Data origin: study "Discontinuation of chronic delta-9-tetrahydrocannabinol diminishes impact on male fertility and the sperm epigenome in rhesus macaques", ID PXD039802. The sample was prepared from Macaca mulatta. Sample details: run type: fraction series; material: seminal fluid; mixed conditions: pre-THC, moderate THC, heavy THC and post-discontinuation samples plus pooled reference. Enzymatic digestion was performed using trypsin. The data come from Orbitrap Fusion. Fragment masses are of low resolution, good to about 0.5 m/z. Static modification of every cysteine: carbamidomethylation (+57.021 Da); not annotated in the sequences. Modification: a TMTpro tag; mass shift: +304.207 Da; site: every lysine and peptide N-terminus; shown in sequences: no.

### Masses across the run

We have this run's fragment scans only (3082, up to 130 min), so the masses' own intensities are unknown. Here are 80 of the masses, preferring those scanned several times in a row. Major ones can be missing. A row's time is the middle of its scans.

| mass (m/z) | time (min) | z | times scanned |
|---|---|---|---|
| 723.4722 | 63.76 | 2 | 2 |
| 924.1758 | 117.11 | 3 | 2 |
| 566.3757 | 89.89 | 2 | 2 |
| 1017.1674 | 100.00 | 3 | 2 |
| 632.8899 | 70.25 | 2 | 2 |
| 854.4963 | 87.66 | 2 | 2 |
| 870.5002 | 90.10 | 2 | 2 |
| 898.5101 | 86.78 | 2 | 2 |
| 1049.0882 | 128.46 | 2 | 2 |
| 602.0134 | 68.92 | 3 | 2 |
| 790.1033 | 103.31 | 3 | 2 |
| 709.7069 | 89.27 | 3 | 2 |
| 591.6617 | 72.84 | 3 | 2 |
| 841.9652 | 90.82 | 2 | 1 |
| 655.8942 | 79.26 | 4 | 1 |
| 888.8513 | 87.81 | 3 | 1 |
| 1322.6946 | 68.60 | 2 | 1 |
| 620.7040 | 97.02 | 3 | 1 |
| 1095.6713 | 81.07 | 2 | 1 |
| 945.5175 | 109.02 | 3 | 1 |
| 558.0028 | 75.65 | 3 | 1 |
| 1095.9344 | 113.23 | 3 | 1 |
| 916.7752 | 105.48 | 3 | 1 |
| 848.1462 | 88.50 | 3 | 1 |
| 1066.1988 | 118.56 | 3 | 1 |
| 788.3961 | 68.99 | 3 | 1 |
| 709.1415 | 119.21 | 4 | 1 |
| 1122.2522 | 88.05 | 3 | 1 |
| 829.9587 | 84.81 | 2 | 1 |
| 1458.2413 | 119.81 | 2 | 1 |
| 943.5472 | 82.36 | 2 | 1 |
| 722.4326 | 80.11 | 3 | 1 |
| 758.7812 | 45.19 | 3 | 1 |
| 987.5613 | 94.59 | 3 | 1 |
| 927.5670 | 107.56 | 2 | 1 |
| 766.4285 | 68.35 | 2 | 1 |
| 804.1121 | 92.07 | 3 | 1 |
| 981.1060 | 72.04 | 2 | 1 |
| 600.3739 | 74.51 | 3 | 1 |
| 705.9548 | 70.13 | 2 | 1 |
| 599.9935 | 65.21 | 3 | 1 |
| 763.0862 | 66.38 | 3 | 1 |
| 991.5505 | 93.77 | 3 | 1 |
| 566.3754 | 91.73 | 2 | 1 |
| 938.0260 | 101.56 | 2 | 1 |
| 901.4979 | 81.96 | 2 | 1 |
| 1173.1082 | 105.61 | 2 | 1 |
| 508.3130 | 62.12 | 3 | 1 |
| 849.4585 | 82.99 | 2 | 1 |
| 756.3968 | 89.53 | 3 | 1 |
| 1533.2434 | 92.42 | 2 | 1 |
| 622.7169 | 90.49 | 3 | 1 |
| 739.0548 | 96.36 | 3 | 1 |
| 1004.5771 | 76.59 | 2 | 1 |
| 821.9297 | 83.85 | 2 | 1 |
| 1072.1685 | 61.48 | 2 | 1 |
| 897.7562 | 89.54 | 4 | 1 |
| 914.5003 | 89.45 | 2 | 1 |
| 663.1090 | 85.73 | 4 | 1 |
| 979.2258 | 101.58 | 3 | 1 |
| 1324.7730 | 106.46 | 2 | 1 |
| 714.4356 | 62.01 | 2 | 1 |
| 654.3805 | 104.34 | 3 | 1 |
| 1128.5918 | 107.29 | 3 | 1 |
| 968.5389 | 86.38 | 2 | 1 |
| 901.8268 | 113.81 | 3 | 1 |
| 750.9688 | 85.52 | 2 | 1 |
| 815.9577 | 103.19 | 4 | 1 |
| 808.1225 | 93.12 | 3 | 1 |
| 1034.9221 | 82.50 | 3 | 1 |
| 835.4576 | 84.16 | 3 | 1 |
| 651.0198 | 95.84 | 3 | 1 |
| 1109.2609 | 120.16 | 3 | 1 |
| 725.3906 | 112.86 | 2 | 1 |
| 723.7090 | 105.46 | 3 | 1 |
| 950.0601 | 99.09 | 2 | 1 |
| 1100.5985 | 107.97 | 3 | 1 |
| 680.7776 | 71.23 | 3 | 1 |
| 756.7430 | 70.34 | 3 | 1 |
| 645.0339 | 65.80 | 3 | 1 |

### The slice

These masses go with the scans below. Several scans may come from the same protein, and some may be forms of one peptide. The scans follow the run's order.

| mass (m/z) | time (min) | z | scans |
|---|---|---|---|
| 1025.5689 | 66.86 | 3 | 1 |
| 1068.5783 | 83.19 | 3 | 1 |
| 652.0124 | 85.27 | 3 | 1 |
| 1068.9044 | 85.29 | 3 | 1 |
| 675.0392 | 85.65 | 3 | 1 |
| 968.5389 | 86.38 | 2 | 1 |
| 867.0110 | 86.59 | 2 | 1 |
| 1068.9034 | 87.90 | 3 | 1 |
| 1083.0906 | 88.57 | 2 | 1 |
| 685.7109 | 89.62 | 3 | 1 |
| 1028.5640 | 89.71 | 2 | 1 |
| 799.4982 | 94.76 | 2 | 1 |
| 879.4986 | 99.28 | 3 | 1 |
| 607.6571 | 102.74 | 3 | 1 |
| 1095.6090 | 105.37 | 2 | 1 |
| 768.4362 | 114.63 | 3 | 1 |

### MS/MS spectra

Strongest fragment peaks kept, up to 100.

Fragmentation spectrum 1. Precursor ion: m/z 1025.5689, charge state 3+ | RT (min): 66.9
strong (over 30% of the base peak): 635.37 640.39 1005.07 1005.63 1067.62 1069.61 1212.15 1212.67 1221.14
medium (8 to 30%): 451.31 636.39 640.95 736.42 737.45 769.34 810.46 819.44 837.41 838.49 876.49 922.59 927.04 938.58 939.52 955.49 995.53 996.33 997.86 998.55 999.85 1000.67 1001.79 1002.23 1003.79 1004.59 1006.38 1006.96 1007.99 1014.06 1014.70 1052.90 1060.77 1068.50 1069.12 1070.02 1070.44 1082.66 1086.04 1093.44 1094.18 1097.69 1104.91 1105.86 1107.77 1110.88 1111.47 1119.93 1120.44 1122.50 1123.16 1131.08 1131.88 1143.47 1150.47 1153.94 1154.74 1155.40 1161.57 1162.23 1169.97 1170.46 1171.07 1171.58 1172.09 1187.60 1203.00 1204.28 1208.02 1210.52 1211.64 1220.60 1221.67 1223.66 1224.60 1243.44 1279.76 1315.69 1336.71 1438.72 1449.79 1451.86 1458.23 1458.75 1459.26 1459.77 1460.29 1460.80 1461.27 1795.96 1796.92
Proposed peptide: VAWKADGNSVNTGVETTTPSK
Posterior probability: 0.99
Peak annotations: 451.31 (y1 +K); 635.37 (y3 +PS); 736.42 (y4 +T); 837.41 (y5 +T); 938.58 (y6 +T); 1067.62 (y7 +E); 1223.66 (y9 +GV); 1438.72 (y11 +NT); 1795.96 (y15); 1208.02 (y18²⁺ +KAD); 1279.76 (b6); 640.39 (b6²⁺); 1004.59 (b14²⁺); 1069.12 (b15²⁺ +E); 1119.93 (b16²⁺ +T); 1170.46 (b17²⁺ +T); 1221.14 (b18²⁺ +T); 769.34 (y12²⁺ or b9²⁺); 819.44 (b10²⁺ or y5-H2O); 1212.15 (b18-H2O²⁺ or b18-NH3²⁺); 1336.71 (b7 or y20²⁺); 636.39 (y3+i); 737.45 (y4+i); 939.52 (y6+i); 1068.50 (y7+i); 1224.60 (y9+i)

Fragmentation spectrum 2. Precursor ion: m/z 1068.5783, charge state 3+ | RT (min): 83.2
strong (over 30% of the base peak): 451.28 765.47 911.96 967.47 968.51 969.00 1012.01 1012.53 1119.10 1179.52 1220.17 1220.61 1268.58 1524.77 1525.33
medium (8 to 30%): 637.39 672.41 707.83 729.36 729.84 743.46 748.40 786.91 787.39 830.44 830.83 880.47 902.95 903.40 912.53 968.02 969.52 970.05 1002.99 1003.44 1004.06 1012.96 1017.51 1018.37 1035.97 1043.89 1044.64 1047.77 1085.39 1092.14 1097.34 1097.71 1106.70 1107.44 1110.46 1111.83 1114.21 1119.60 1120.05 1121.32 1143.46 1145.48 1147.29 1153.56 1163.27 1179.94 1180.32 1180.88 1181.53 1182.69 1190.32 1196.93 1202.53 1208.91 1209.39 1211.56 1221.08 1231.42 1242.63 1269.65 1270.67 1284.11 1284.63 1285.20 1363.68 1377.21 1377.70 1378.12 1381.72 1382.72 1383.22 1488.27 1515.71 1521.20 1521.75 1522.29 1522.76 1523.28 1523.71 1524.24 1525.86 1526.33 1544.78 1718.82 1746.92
Proposed peptide: QSNNKYAASSYLSLTSDQWK
Posterior probability: 0.99
Peak annotations: 451.28 (y1 +K); 637.39 (y2 +W); 765.47 (y3 +Q); 880.47 (y4 +D); 967.47 (y5 +S); 1181.53 (y7 +LT); 1268.58 (y8 +S); 1381.72 (y9 +L); 1544.78 (y10 +Y); 1718.82 (y12 +SS); 748.40 (b4); 672.41 (b6²⁺ +KY); 743.46 (b8²⁺ +AA); 786.91 (b9²⁺ +S); 830.44 (b10²⁺ +S); 911.96 (b11²⁺ +Y); 968.51 (b12²⁺ +L); 1012.01 (b13²⁺ +S); 1119.10 (b15²⁺ +LT); 1220.17 (b17²⁺ +SD); 1284.63 (b18²⁺ +Q); 1377.21 (b19²⁺ or y19-H2O²⁺); 1182.69 (y7+i); 1269.65 (y8+i); 1382.72 (y9+i)

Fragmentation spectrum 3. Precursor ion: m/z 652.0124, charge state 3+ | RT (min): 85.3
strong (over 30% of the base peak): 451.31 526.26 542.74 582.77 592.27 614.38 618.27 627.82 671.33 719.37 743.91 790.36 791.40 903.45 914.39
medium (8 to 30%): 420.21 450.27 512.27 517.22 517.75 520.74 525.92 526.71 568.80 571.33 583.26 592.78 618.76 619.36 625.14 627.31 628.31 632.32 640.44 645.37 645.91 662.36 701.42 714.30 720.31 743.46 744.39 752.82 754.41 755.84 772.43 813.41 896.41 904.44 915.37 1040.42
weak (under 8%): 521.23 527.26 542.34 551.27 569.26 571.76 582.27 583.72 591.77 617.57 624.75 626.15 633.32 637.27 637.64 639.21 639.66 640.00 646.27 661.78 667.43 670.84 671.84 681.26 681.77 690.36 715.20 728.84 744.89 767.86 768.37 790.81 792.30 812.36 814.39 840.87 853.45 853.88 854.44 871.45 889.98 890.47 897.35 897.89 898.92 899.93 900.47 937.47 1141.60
Proposed peptide: DMYVTHLASGMLGVR
Posterior probability: 0.99
Peak annotations: 632.32 (y6); 719.37 (y7 +S); 790.36 (y8 +A); 903.45 (y9 +L); 1040.42 (y10 +H); 520.74 (y10²⁺); 1141.60 (y11 +T); 571.33 (y11²⁺); 767.86 (y14²⁺ +MYV); 420.21 (b1 +D); 551.27 (b2 +M); 714.30 (b3 +Y); 813.41 (b4 +V); 914.39 (b5 +T); 526.26 (b6²⁺ +H); 582.77 (b7²⁺ +L); 618.27 (b8²⁺ +A); 661.78 (b9²⁺ +S); 690.36 (b10²⁺ +G); 755.84 (b11²⁺ +M); 812.36 (b12²⁺ +L); 840.87 (b13²⁺ +G); 890.47 (b14²⁺ +V); 614.38 (y6-H2O); 896.41 (b5-H2O); 633.32 (y6+i); 715.20 (b3+i); 720.31 (y7+i); 814.39 (b4+i); 897.35 (b5-H2O+i); 904.44 (y9+i); 915.37 (b5+i)

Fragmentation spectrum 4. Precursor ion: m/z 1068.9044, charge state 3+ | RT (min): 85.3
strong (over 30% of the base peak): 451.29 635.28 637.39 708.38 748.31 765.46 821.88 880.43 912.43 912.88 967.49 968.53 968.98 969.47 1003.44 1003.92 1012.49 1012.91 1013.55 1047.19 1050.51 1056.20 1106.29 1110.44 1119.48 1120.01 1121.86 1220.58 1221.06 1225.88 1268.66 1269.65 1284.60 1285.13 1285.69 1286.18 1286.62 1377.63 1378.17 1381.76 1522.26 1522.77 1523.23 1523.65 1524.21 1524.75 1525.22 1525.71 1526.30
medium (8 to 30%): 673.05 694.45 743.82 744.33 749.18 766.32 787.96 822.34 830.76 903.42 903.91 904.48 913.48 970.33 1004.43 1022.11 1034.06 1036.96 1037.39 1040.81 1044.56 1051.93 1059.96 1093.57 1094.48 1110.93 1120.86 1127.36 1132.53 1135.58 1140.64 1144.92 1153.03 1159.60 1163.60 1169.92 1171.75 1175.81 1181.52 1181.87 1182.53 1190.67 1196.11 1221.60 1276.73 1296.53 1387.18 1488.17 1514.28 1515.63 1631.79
Proposed peptide: QSN[+0.9840]NKYAASSYLSLTSDQWK
Posterior probability: 0.45
Alternative assignments: Q[+0.9840]SNNKYAASSYLSLTSDQWK [0.25]; QSNN[+0.9840]KYAASSYLSLTSDQWK [0.25]
Positional isomers that this scan does not fully resolve.
Peak annotations for the first candidate: 451.29 (y1 +K); 637.39 (y2 +W); 765.46 (y3 +Q); 880.43 (y4 +D); 967.49 (y5 +S); 1268.66 (y8 +SLT); 1381.76 (y9 +L); 1631.79 (y11 +SY); 1285.69 (y17²⁺); 1387.18 (y19²⁺ +SN[+0.9840]); 635.28 (b3 +QSN[+0.9840]); 673.05 (b6²⁺ +NKY); 708.38 (b7²⁺ +A); 743.82 (b8²⁺ +A); 912.43 (b11²⁺ +SSY); 968.98 (b12²⁺ +L); 1120.01 (b15²⁺ +SLT); 1221.06 (b17²⁺ +SD); 1285.13 (b18²⁺ +Q); 1377.63 (b19²⁺ +W); 903.42 (b11-H2O²⁺); 1012.49 (y15²⁺ or b13²⁺); 1181.52 (y7 or b5); 766.32 (y3+i); 968.53 (y5+i); 1269.65 (y8+i)

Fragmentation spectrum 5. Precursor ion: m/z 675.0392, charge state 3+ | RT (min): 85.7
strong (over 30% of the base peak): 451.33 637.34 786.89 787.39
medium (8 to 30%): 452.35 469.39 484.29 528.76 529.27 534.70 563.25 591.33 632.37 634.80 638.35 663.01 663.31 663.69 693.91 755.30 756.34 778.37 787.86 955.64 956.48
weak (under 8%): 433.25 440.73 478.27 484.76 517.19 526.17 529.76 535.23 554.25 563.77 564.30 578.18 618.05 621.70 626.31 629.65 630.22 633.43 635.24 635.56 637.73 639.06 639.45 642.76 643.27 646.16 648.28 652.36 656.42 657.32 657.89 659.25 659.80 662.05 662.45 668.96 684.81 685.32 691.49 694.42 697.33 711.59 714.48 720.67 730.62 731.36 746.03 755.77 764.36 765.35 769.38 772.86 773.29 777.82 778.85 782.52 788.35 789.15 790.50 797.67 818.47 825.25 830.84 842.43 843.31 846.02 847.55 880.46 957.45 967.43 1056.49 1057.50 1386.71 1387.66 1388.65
Relative to scan 2, this peptide measures about 1180.62 Da lighter. The peaks in common include scan 2's y1, y2, y3, y4 and y5. Moved by the same mass, divided by the ion's charge: that scan's b15²⁺ to 528.76 (b7²⁺ here), b18²⁺ to 693.91 (b10²⁺ here).
Proposed peptide: SSYLSLTSDQWK
Posterior probability: 0.99
Peak annotations: 451.33 (y1 +K); 637.34 (y2 +W); 765.35 (y3 +Q); 880.46 (y4 +D); 967.43 (y5 +S); 484.29 (y5²⁺); 534.70 (y6²⁺ +T); 591.33 (y7²⁺ +L); 634.80 (y8²⁺ +S); 755.30 (b4); 842.43 (b5 +S); 955.64 (b6 +L); 1056.49 (b7 +T); 528.76 (b7²⁺); 1386.71 (b10 +SDQ); 693.91 (b10²⁺); 786.89 (b11²⁺ +W); 469.39 (b6-H2O²⁺); 563.25 (b8-H2O²⁺); 778.37 (b11-H2O²⁺ or b11-NH3²⁺); 452.35 (y1+i); 1387.66 (b10+i)

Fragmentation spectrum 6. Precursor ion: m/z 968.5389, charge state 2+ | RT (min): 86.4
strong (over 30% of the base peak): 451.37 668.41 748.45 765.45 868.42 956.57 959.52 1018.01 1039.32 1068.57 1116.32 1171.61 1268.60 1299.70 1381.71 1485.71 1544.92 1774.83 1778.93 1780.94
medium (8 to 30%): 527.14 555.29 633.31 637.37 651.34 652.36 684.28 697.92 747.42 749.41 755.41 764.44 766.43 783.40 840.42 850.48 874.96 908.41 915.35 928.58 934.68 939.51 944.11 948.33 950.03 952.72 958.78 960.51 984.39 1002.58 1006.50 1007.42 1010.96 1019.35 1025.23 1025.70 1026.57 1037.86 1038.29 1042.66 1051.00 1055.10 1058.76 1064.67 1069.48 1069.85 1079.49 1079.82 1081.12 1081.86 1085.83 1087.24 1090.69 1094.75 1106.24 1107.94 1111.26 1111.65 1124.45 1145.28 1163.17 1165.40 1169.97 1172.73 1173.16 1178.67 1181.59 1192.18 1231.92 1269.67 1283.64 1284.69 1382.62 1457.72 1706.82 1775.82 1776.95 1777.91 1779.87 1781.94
Relative to scan 5, the neutral mass is about 87.03 Da lighter. The peaks in common include scan 5's y1, y2 and y3. Moved by the same mass: that scan's b4 to 668.41 (b3 here), b5 to 755.41 (b4 here), b6 to 868.42 (b5 here), b10 to 1299.70 (b9 here).
Proposed peptide: SYLSLTSDQWK
Posterior probability: 0.99
Peak annotations: 451.37 (y1 +K); 637.37 (y2 +W); 765.45 (y3 +Q); 1068.57 (y6 +TSD); 1181.59 (y7 +L); 1268.60 (y8 +S); 1381.71 (y9 +L); 1544.92 (y10 +Y); 555.29 (b2 +SY); 668.41 (b3 +L); 755.41 (b4 +S); 868.42 (b5 +L); 1171.61 (b8 +TSD); 1299.70 (b9 +Q); 1485.71 (b10 +W); 747.42 (y3-H2O); 748.45 (y3-NH3); 850.48 (b5-H2O); 959.52 (precursor-H2O²⁺); 749.41 (y3-NH3+i); 766.43 (y3+i); 1069.48 (y6+i); 1172.73 (b8+i); 1269.67 (y8+i); 1382.62 (y9+i)

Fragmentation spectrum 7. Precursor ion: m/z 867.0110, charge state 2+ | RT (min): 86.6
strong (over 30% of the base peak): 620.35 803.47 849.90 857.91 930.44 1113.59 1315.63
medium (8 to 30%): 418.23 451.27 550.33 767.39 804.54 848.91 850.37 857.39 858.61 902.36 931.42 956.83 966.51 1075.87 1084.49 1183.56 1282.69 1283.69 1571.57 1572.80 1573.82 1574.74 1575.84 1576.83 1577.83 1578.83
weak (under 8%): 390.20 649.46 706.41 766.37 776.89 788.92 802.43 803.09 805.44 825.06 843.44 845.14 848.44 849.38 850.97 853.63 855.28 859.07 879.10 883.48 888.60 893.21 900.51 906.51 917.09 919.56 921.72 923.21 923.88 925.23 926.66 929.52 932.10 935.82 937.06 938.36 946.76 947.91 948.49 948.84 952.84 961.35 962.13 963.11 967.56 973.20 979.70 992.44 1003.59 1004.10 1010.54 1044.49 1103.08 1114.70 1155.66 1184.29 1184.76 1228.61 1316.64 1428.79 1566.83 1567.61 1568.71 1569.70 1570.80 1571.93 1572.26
Proposed peptide: ISDFYPGVVK
Posterior probability: 0.99
Peak annotations: 451.27 (y1 +K); 550.33 (y2 +V); 649.46 (y3 +V); 706.41 (y4 +G); 803.47 (y5 +P); 966.51 (y6 +Y); 1113.59 (y7 +F); 1228.61 (y8 +D); 1315.63 (y9 +S); 418.23 (b1 +I); 620.35 (b3 +SD); 767.39 (b4 +F); 930.44 (b5 +Y); 1084.49 (b7 +PG); 1183.56 (b8 +V); 1282.69 (b9 +V); 948.49 (y6-H2O); 390.20 (a1); 857.91 (precursor-H2O²⁺); 804.54 (y5+i); 931.42 (b5+i); 967.56 (y6+i); 1114.70 (y7+i); 1283.69 (b9+i); 1316.64 (y9+i)

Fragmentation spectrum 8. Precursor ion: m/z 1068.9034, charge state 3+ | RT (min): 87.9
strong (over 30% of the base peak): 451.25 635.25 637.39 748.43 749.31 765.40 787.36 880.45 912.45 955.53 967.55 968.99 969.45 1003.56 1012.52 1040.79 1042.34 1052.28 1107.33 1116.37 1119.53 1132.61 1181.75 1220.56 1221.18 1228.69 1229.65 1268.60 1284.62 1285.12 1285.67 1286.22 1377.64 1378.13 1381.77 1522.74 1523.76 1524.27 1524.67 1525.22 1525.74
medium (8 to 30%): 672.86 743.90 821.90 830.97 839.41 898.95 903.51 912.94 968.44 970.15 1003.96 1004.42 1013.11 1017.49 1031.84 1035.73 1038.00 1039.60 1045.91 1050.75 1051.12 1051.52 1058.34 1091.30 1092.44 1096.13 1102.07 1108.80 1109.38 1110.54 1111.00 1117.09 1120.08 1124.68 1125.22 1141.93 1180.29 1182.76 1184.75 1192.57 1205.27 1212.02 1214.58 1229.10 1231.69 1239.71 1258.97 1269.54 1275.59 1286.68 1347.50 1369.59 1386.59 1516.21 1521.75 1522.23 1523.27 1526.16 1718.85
Against scan 2, this peptide measures about 0.98 Da heavier. Shared peaks include scan 2's y1, y2, y3, y4, y5, y8, y9 and y12.
Proposed peptide: QSNN[+0.9840]KYAASSYLSLTSDQWK
Posterior probability: 0.50
Alternative assignments: QSN[+0.9840]NKYAASSYLSLTSDQWK [0.25]; Q[+0.9840]SNNKYAASSYLSLTSDQWK [0.20]
Positional isomers that this scan does not fully resolve.
Peak annotations for the first candidate: 451.25 (y1 +K); 637.39 (y2 +W); 765.40 (y3 +Q); 880.45 (y4 +D); 967.55 (y5 +S); 1268.60 (y8 +SLT); 1381.77 (y9 +L); 1718.85 (y12 +SSY); 1228.69 (y16²⁺); 1286.22 (y17²⁺ +N[+0.9840]); 1386.59 (y19²⁺ +SN); 749.31 (b4); 672.86 (b6²⁺ +KY); 743.90 (b8²⁺ +AA); 787.36 (b9²⁺ +S); 830.97 (b10²⁺ +S); 912.45 (b11²⁺ +Y); 968.99 (b12²⁺ +L); 1119.53 (b15²⁺ +SLT); 1220.56 (b17²⁺ +SD); 1285.12 (b18²⁺ +Q); 1377.64 (b19²⁺ +W); 1051.52 (y6-NH3); 821.90 (b10-H2O²⁺); 903.51 (b11-H2O²⁺); 1110.54 (b15-H2O²⁺); 1012.52 (y15²⁺ or b13²⁺); 1181.75 (b5 or y7); 968.44 (y5+i); 1269.54 (y8+i)

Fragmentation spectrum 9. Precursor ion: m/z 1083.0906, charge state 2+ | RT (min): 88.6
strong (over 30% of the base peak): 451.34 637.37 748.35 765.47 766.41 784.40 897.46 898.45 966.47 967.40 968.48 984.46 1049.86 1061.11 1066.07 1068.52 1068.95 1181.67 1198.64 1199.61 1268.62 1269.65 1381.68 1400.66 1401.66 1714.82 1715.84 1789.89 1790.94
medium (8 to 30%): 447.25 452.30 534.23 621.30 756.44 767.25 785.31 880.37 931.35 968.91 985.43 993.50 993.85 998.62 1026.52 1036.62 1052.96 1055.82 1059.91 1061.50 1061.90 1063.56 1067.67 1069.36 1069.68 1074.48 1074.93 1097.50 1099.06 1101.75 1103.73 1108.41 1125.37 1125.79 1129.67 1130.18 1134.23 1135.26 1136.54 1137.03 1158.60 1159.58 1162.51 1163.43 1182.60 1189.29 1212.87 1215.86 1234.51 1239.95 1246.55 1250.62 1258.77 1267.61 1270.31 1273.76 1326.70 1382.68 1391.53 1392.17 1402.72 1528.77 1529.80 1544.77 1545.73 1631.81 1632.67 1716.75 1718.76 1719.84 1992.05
Relative to scan 5, the neutral mass is about 142.07 Da heavier. Recurring here: scan 5's y1, y2, y3, y4 and y5. Shifted by that mass: that scan's b4 to 897.46 (b6 here), b5 to 984.46 (b7 here), b6 to 1097.50 (b8 here), b7 to 1198.64 (b9 here), b10 to 1528.77 (b12 here).
Proposed peptide: AASSYLSLTSDQWK
Posterior probability: 0.99
Peak annotations: 451.34 (y1 +K); 637.37 (y2 +W); 765.47 (y3 +Q); 880.37 (y4 +D); 967.40 (y5 +S); 1068.52 (y6 +T); 1181.67 (y7 +L); 1268.62 (y8 +S); 1381.68 (y9 +L); 1544.77 (y10 +Y); 1631.81 (y11 +S); 1718.76 (y12 +S); 1789.89 (y13 +A); 447.25 (b2 +AA); 534.23 (b3 +S); 621.30 (b4 +S); 784.40 (b5 +Y); 897.46 (b6 +L); 984.46 (b7 +S); 1097.50 (b8 +L); 1198.64 (b9 +T); 1400.66 (b11 +SD); 1528.77 (b12 +Q); 1714.82 (b13 +W); 748.35 (y3-NH3); 1250.62 (y8-H2O); 966.47 (b7-H2O); 1267.61 (b10-H2O); 756.44 (a5); 452.30 (y1+i); 785.31 (b5+i); 898.45 (b6+i); 968.48 (y5+i); 985.43 (b7+i); 1182.60 (y7+i); 1269.65 (y8+i); 1401.66 (b11+i); 1529.80 (b12+i); 1632.67 (y11+i); 1719.84 (y12+i); 1790.94 (y13+i)

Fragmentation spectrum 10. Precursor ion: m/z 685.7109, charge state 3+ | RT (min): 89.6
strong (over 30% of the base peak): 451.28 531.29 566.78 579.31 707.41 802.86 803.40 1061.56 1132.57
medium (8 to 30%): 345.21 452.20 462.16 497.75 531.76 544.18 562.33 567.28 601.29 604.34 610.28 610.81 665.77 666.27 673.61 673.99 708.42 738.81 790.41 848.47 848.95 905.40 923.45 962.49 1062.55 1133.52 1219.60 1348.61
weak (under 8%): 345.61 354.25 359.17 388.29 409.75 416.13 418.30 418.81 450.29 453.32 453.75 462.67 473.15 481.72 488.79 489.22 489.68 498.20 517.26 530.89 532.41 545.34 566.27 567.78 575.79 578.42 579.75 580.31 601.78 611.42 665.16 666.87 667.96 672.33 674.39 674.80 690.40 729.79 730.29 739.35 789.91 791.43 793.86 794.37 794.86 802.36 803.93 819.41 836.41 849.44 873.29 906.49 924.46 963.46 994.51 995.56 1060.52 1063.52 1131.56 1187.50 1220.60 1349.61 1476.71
Proposed peptide: LWWDGVASEQQK
Posterior probability: 0.99
Peak annotations: 451.28 (y1 +K); 579.31 (y2 +Q); 707.41 (y3 +Q); 836.41 (y4 +E); 923.45 (y5 +S); 462.16 (y5²⁺); 994.51 (y6 +A); 497.75 (y6²⁺); 575.79 (y8²⁺ +GV); 418.30 (b1 +L); 604.34 (b2 +W); 790.41 (b3 +W); 905.40 (b4 +D); 962.49 (b5 +G); 1061.56 (b6 +V); 531.29 (b6²⁺); 1132.57 (b7 +A); 566.78 (b7²⁺); 1219.60 (b8 +S); 610.28 (b8²⁺); 1348.61 (b9 +E); 1476.71 (b10 +Q); 738.81 (b10²⁺); 802.86 (b11²⁺ +Q); 562.33 (y2-NH3); 690.40 (y3-NH3); 601.29 (b8-H2O²⁺); 665.77 (b9-H2O²⁺); 452.20 (y1+i); 708.42 (y3+i); 791.43 (b3+i); 924.46 (y5+i); 963.46 (b5+i); 995.56 (y6+i); 1062.55 (b6+i); 1133.52 (b7+i); 1220.60 (b8+i); 1349.61 (b9+i)

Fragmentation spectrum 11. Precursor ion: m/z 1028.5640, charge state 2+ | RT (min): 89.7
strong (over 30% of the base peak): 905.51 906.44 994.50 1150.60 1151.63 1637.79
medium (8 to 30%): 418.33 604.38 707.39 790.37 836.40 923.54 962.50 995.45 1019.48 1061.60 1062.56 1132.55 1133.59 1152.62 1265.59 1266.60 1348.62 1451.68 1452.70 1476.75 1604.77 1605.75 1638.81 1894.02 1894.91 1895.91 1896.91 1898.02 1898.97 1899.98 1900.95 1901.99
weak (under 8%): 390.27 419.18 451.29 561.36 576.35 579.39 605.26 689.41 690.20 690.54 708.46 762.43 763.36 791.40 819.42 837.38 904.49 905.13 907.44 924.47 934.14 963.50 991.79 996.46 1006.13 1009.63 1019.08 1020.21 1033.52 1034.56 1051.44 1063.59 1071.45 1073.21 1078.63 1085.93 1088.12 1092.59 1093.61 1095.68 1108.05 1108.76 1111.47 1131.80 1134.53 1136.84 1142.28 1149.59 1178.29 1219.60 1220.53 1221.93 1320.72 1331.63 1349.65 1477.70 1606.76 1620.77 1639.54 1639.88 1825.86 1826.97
Proposed peptide: LWWDGVASEQQK picked at isotope +1
Posterior probability: 0.99
Peak annotations: 451.29 (y1 +K); 579.39 (y2 +Q); 707.39 (y3 +Q); 836.40 (y4 +E); 923.54 (y5 +S); 994.50 (y6 +A); 1150.60 (y8 +GV); 1265.59 (y9 +D); 1451.68 (y10 +W); 1637.79 (y11 +W); 418.33 (b1 +L); 604.38 (b2 +W); 790.37 (b3 +W); 905.51 (b4 +D); 962.50 (b5 +G); 1061.60 (b6 +V); 1132.55 (b7 +A); 1219.60 (b8 +S); 1348.62 (b9 +E); 1476.75 (b10 +Q); 1604.77 (b11 +Q); 561.36 (y2-H2O); 689.41 (y3-H2O); 1620.77 (y11-NH3); 390.27 (a1); 576.35 (a2); 762.43 (a3); 1033.52 (a6); 1320.72 (a9); 1019.08 (precursor-H2O²⁺); 419.18 (b1+i); 605.26 (b2+i); 708.46 (y3+i); 791.40 (b3+i); 837.38 (y4+i); 906.44 (b4+i); 924.47 (y5+i); 963.50 (b5+i); 995.45 (y6+i); 1062.56 (b6+i); 1151.63 (y8+i); 1220.53 (b8+i); 1266.60 (y9+i); 1349.65 (b9+i); 1452.70 (y10+i); 1477.70 (b10+i); 1605.75 (b11+i); 1638.81 (y11+i)

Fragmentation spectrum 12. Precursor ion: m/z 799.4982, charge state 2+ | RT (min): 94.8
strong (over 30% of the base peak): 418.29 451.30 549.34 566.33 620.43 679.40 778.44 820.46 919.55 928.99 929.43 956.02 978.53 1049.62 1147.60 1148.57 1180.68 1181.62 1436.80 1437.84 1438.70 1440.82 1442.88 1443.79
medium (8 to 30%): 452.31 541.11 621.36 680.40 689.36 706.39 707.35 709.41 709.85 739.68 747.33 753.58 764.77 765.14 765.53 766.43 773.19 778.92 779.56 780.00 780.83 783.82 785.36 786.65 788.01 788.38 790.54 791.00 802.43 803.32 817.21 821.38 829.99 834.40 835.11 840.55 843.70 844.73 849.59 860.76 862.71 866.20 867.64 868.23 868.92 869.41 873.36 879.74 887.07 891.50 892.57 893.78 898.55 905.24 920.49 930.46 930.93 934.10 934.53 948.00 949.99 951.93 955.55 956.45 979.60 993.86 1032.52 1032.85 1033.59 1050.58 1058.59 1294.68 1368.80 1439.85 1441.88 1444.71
Proposed peptide: LMASIVLDK
Posterior probability: 0.99
Peak annotations: 451.30 (y1 +K); 566.33 (y2 +D); 679.40 (y3 +L); 778.44 (y4 +V); 891.50 (y5 +I); 978.53 (y6 +S); 1049.62 (y7 +A); 1180.68 (y8 +M); 418.29 (b1 +L); 549.34 (b2 +M); 620.43 (b3 +A); 707.35 (b4 +S); 820.46 (b5 +I); 919.55 (b6 +V); 1147.60 (b8 +LD); 689.36 (b4-H2O); 802.43 (b5-H2O); 790.54 (precursor-H2O²⁺); 452.31 (y1+i); 621.36 (b3+i); 680.40 (y3+i); 803.32 (b5-H2O+i); 920.49 (b6+i); 979.60 (y6+i); 1050.58 (y7+i); 1148.57 (b8+i); 1181.62 (y8+i)

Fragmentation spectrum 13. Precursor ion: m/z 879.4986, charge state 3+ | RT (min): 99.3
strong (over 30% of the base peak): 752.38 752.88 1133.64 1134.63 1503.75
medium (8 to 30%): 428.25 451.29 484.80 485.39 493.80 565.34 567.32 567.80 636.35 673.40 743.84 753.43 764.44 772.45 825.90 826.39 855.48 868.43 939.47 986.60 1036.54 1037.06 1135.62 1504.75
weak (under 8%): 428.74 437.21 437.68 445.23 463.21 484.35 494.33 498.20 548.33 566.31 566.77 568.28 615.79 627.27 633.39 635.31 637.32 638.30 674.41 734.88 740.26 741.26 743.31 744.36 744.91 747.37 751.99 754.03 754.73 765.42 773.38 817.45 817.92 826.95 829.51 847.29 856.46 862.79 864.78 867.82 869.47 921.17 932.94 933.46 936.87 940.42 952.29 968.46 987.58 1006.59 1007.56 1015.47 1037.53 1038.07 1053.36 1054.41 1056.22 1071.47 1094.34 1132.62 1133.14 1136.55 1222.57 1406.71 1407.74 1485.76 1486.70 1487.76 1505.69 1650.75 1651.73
Proposed peptide: ASPLVTLFPPSSEELQANK
Posterior probability: 0.99
Peak annotations: 451.29 (y1 +K); 565.34 (y2 +N); 636.35 (y3 +A); 764.44 (y4 +Q); 1006.59 (y6 +EL); 1135.62 (y7 +E); 1406.71 (y10 +PSS); 1503.75 (y11 +P); 752.38 (y11²⁺); 1650.75 (y12 +F); 825.90 (y12²⁺); 932.94 (y14²⁺ +TL); 463.21 (b2 +AS); 673.40 (b4 +PL); 772.45 (b5 +V); 986.60 (b7 +TL); 493.80 (b7²⁺); 1133.64 (b8 +F); 567.32 (b8²⁺); 615.79 (b9²⁺ +P); 1037.06 (b17²⁺); 548.33 (y2-NH3); 747.37 (y4-NH3); 1485.76 (y11-H2O); 1486.70 (y11-NH3); 855.48 (b6-H2O); 743.84 (y11-NH3²⁺ or y11-H2O²⁺); 566.31 (y2+i); 637.32 (y3+i); 674.41 (b4+i); 765.42 (y4+i); 773.38 (b5+i); 856.46 (b6-H2O+i); 987.58 (b7+i); 1007.56 (y6+i); 1134.63 (b8+i); 1136.55 (y7+i); 1407.74 (y10+i); 1487.76 (y11-NH3+i); 1504.75 (y11+i); 1651.73 (y12+i)

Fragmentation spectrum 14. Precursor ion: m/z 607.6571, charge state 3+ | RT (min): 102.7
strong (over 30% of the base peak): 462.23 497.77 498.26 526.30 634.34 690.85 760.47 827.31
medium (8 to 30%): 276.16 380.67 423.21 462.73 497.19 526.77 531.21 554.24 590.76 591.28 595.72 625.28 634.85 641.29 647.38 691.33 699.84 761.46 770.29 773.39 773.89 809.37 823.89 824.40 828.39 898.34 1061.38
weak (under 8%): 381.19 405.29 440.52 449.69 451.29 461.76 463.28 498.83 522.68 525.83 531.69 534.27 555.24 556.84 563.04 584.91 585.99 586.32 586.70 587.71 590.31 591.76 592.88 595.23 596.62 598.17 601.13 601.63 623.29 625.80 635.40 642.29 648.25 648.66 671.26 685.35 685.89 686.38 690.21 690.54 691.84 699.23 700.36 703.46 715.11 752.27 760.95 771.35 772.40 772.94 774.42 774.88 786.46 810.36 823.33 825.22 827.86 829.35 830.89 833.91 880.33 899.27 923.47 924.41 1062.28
Proposed peptide: ASALLYAGESMFTR
Posterior probability: 0.99
Peak annotations: 276.16 (y2 +TR); 423.21 (y3 +F); 554.24 (y4 +M); 641.29 (y5 +S); 770.29 (y6 +E); 827.31 (y7 +G); 898.34 (y8 +A); 449.69 (y8²⁺); 1061.38 (y9 +Y); 531.21 (y9²⁺); 587.71 (y10²⁺ +L); 534.27 (b3 +ASA); 647.38 (b4 +L); 760.47 (b5 +L); 380.67 (b5²⁺); 923.47 (b6 +Y); 462.23 (b6²⁺); 497.77 (b7²⁺ +A); 526.30 (b8²⁺ +G); 590.76 (b9²⁺ +E); 634.34 (b10²⁺ +S); 699.84 (b11²⁺ +M); 773.39 (b12²⁺ +F); 823.89 (b13²⁺ +T); 623.29 (y5-H2O); 752.27 (y6-H2O); 809.37 (y7-H2O); 625.28 (b10-H2O²⁺); 690.85 (b11-H2O²⁺); 555.24 (y4+i); 642.29 (y5+i); 648.25 (b4+i); 771.35 (y6+i); 899.27 (y8+i); 924.41 (b6+i); 1062.28 (y9+i)

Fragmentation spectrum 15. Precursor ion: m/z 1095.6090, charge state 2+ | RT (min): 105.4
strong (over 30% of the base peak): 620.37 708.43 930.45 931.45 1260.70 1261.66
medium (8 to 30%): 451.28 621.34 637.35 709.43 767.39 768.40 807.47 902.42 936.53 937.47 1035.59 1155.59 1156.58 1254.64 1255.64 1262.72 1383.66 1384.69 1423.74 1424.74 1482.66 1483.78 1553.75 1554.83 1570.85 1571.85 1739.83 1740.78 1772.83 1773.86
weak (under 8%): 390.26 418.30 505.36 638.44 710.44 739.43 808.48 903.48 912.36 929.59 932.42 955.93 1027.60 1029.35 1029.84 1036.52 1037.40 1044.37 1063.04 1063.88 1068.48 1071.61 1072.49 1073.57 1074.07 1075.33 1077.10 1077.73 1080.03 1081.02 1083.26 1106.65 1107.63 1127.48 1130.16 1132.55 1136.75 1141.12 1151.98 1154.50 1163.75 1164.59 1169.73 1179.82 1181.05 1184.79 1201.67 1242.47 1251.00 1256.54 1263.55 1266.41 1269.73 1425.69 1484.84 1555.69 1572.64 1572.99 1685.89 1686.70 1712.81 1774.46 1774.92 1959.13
Proposed peptide: ISDFYPGAVEVAWK
Posterior probability: 0.99
Peak annotations: 451.28 (y1 +K); 637.35 (y2 +W); 708.43 (y3 +A); 807.47 (y4 +V); 936.53 (y5 +E); 1035.59 (y6 +V); 1106.65 (y7 +A); 1163.75 (y8 +G); 1260.70 (y9 +P); 1423.74 (y10 +Y); 1570.85 (y11 +F); 1685.89 (y12 +D); 1772.83 (y13 +S); 418.30 (b1 +I); 505.36 (b2 +S); 620.37 (b3 +D); 767.39 (b4 +F); 930.45 (b5 +Y); 1027.60 (b6 +P); 1155.59 (b8 +GA); 1254.64 (b9 +V); 1383.66 (b10 +E); 1482.66 (b11 +V); 1553.75 (b12 +A); 1739.83 (b13 +W); 912.36 (b5-H2O); 390.26 (a1); 739.43 (a4); 902.42 (a5); 621.34 (b3+i); 638.44 (y2+i); 709.43 (y3+i); 768.40 (b4+i); 808.48 (y4+i); 931.45 (b5+i); 937.47 (y5+i); 1036.52 (y6+i); 1107.63 (y7+i); 1156.58 (b8+i); 1164.59 (y8+i); 1255.64 (b9+i); 1261.66 (y9+i); 1384.69 (b10+i); 1424.74 (y10+i); 1483.78 (b11+i); 1554.83 (b12+i); 1571.85 (y11+i); 1686.70 (y12+i); 1773.86 (y13+i)

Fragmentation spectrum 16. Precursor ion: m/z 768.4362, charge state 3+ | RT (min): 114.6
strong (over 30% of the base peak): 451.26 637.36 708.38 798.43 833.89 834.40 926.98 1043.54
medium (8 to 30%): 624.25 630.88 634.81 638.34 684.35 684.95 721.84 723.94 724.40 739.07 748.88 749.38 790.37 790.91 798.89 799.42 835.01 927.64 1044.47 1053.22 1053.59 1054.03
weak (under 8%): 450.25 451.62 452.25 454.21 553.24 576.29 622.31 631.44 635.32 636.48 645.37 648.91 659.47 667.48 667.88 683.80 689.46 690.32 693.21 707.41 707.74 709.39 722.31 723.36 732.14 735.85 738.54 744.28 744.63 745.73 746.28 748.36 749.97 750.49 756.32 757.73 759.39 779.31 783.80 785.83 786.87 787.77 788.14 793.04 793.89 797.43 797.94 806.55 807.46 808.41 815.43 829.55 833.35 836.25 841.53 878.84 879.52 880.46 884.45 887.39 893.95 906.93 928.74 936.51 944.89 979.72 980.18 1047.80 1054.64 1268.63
Compared with scan 15, the neutral mass is about 113.08 Da heavier. Recurring here: scan 15's y1, y2, y3, y4 and y5. Shifted by that mass: that scan's b4 to 880.46 (b5 here), b5 to 1043.54 (b6 here), b8 to 1268.63 (b9 here).
Proposed peptide: LISDFYPGAVEVAWK
Posterior probability: 0.99
Peak annotations: 451.26 (y1 +K); 637.36 (y2 +W); 708.38 (y3 +A); 807.46 (y4 +V); 936.51 (y5 +E); 630.88 (y9²⁺); 880.46 (b5); 1043.54 (b6 +Y); 1268.63 (b9 +PGA); 634.81 (b9²⁺); 684.35 (b10²⁺ +V); 748.88 (b11²⁺ +E); 798.43 (b12²⁺ +V); 833.89 (b13²⁺ +A); 926.98 (b14²⁺ +W); 790.37 (y4-NH3); 638.34 (y2+i); 709.39 (y3+i); 808.41 (y4+i); 1044.47 (b6+i)

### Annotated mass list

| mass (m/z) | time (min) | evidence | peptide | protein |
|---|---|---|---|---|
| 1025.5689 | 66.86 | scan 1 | VAWKADGNSVNTGVETTTPSK | Ig-like domain-containing protein (F7GMK4) |
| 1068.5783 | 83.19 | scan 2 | QSNNKYAASSYLSLTSDQWK | Ig-like domain-containing protein (F7GMK4) |
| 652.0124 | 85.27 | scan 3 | DMYVTHLASGMLGVR | MAN2B2 |
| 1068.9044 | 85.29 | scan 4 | QSN[+0.9840]NKYAASSYLSLTSDQWK (site uncertain) | Ig-like domain-containing protein (F7GMK4) |
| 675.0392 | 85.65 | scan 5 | SSYLSLTSDQWK | Ig-like domain-containing protein (F7GMK4) |
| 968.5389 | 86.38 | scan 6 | SYLSLTSDQWK | Ig-like domain-containing protein (F7GMK4) |
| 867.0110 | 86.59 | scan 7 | ISDFYPGVVK | Ig-like domain-containing protein (F7GMK4) |
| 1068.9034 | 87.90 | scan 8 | QSNN[+0.9840]KYAASSYLSLTSDQWK (site uncertain) | Ig-like domain-containing protein (F7GMK4) |
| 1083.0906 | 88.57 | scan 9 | AASSYLSLTSDQWK | Ig-like domain-containing protein (F7GMK4) |
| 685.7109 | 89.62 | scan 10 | LWWDGVASEQQK | MAN2B2 |
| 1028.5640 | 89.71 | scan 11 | LWWDGVASEQQK picked at isotope +1 | MAN2B2 |
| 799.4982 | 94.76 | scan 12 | LMASIVLDK | MAN2B2 |
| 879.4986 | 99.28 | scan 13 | ASPLVTLFPPSSEELQANK | Ig-like domain-containing protein (F7GMK4) |
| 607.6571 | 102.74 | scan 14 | ASALLYAGESMFTR | MAN2B2 |
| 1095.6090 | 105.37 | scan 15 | ISDFYPGAVEVAWK | Ig-like domain-containing protein (F7GMK4) |
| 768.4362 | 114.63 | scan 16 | LISDFYPGAVEVAWK | Ig-like domain-containing protein (F7GMK4) |

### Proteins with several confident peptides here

- Scans 1, 2, 4, 5, 6, 7, 8, 9, 13, 15 and 16: 9 peptides of Ig-like domain-containing protein (F7GMK4). These scans cover residues 143-161, 168-218 and 271-285 of its 348 residues.
- Scans 3, 10, 11, 12 and 14: 4 peptides of Alpha-mannosidase (MAN2B2, F7GM36). These scans cover residues 110-121, 403-416, 461-475 and 477-485 of its 1011 residues.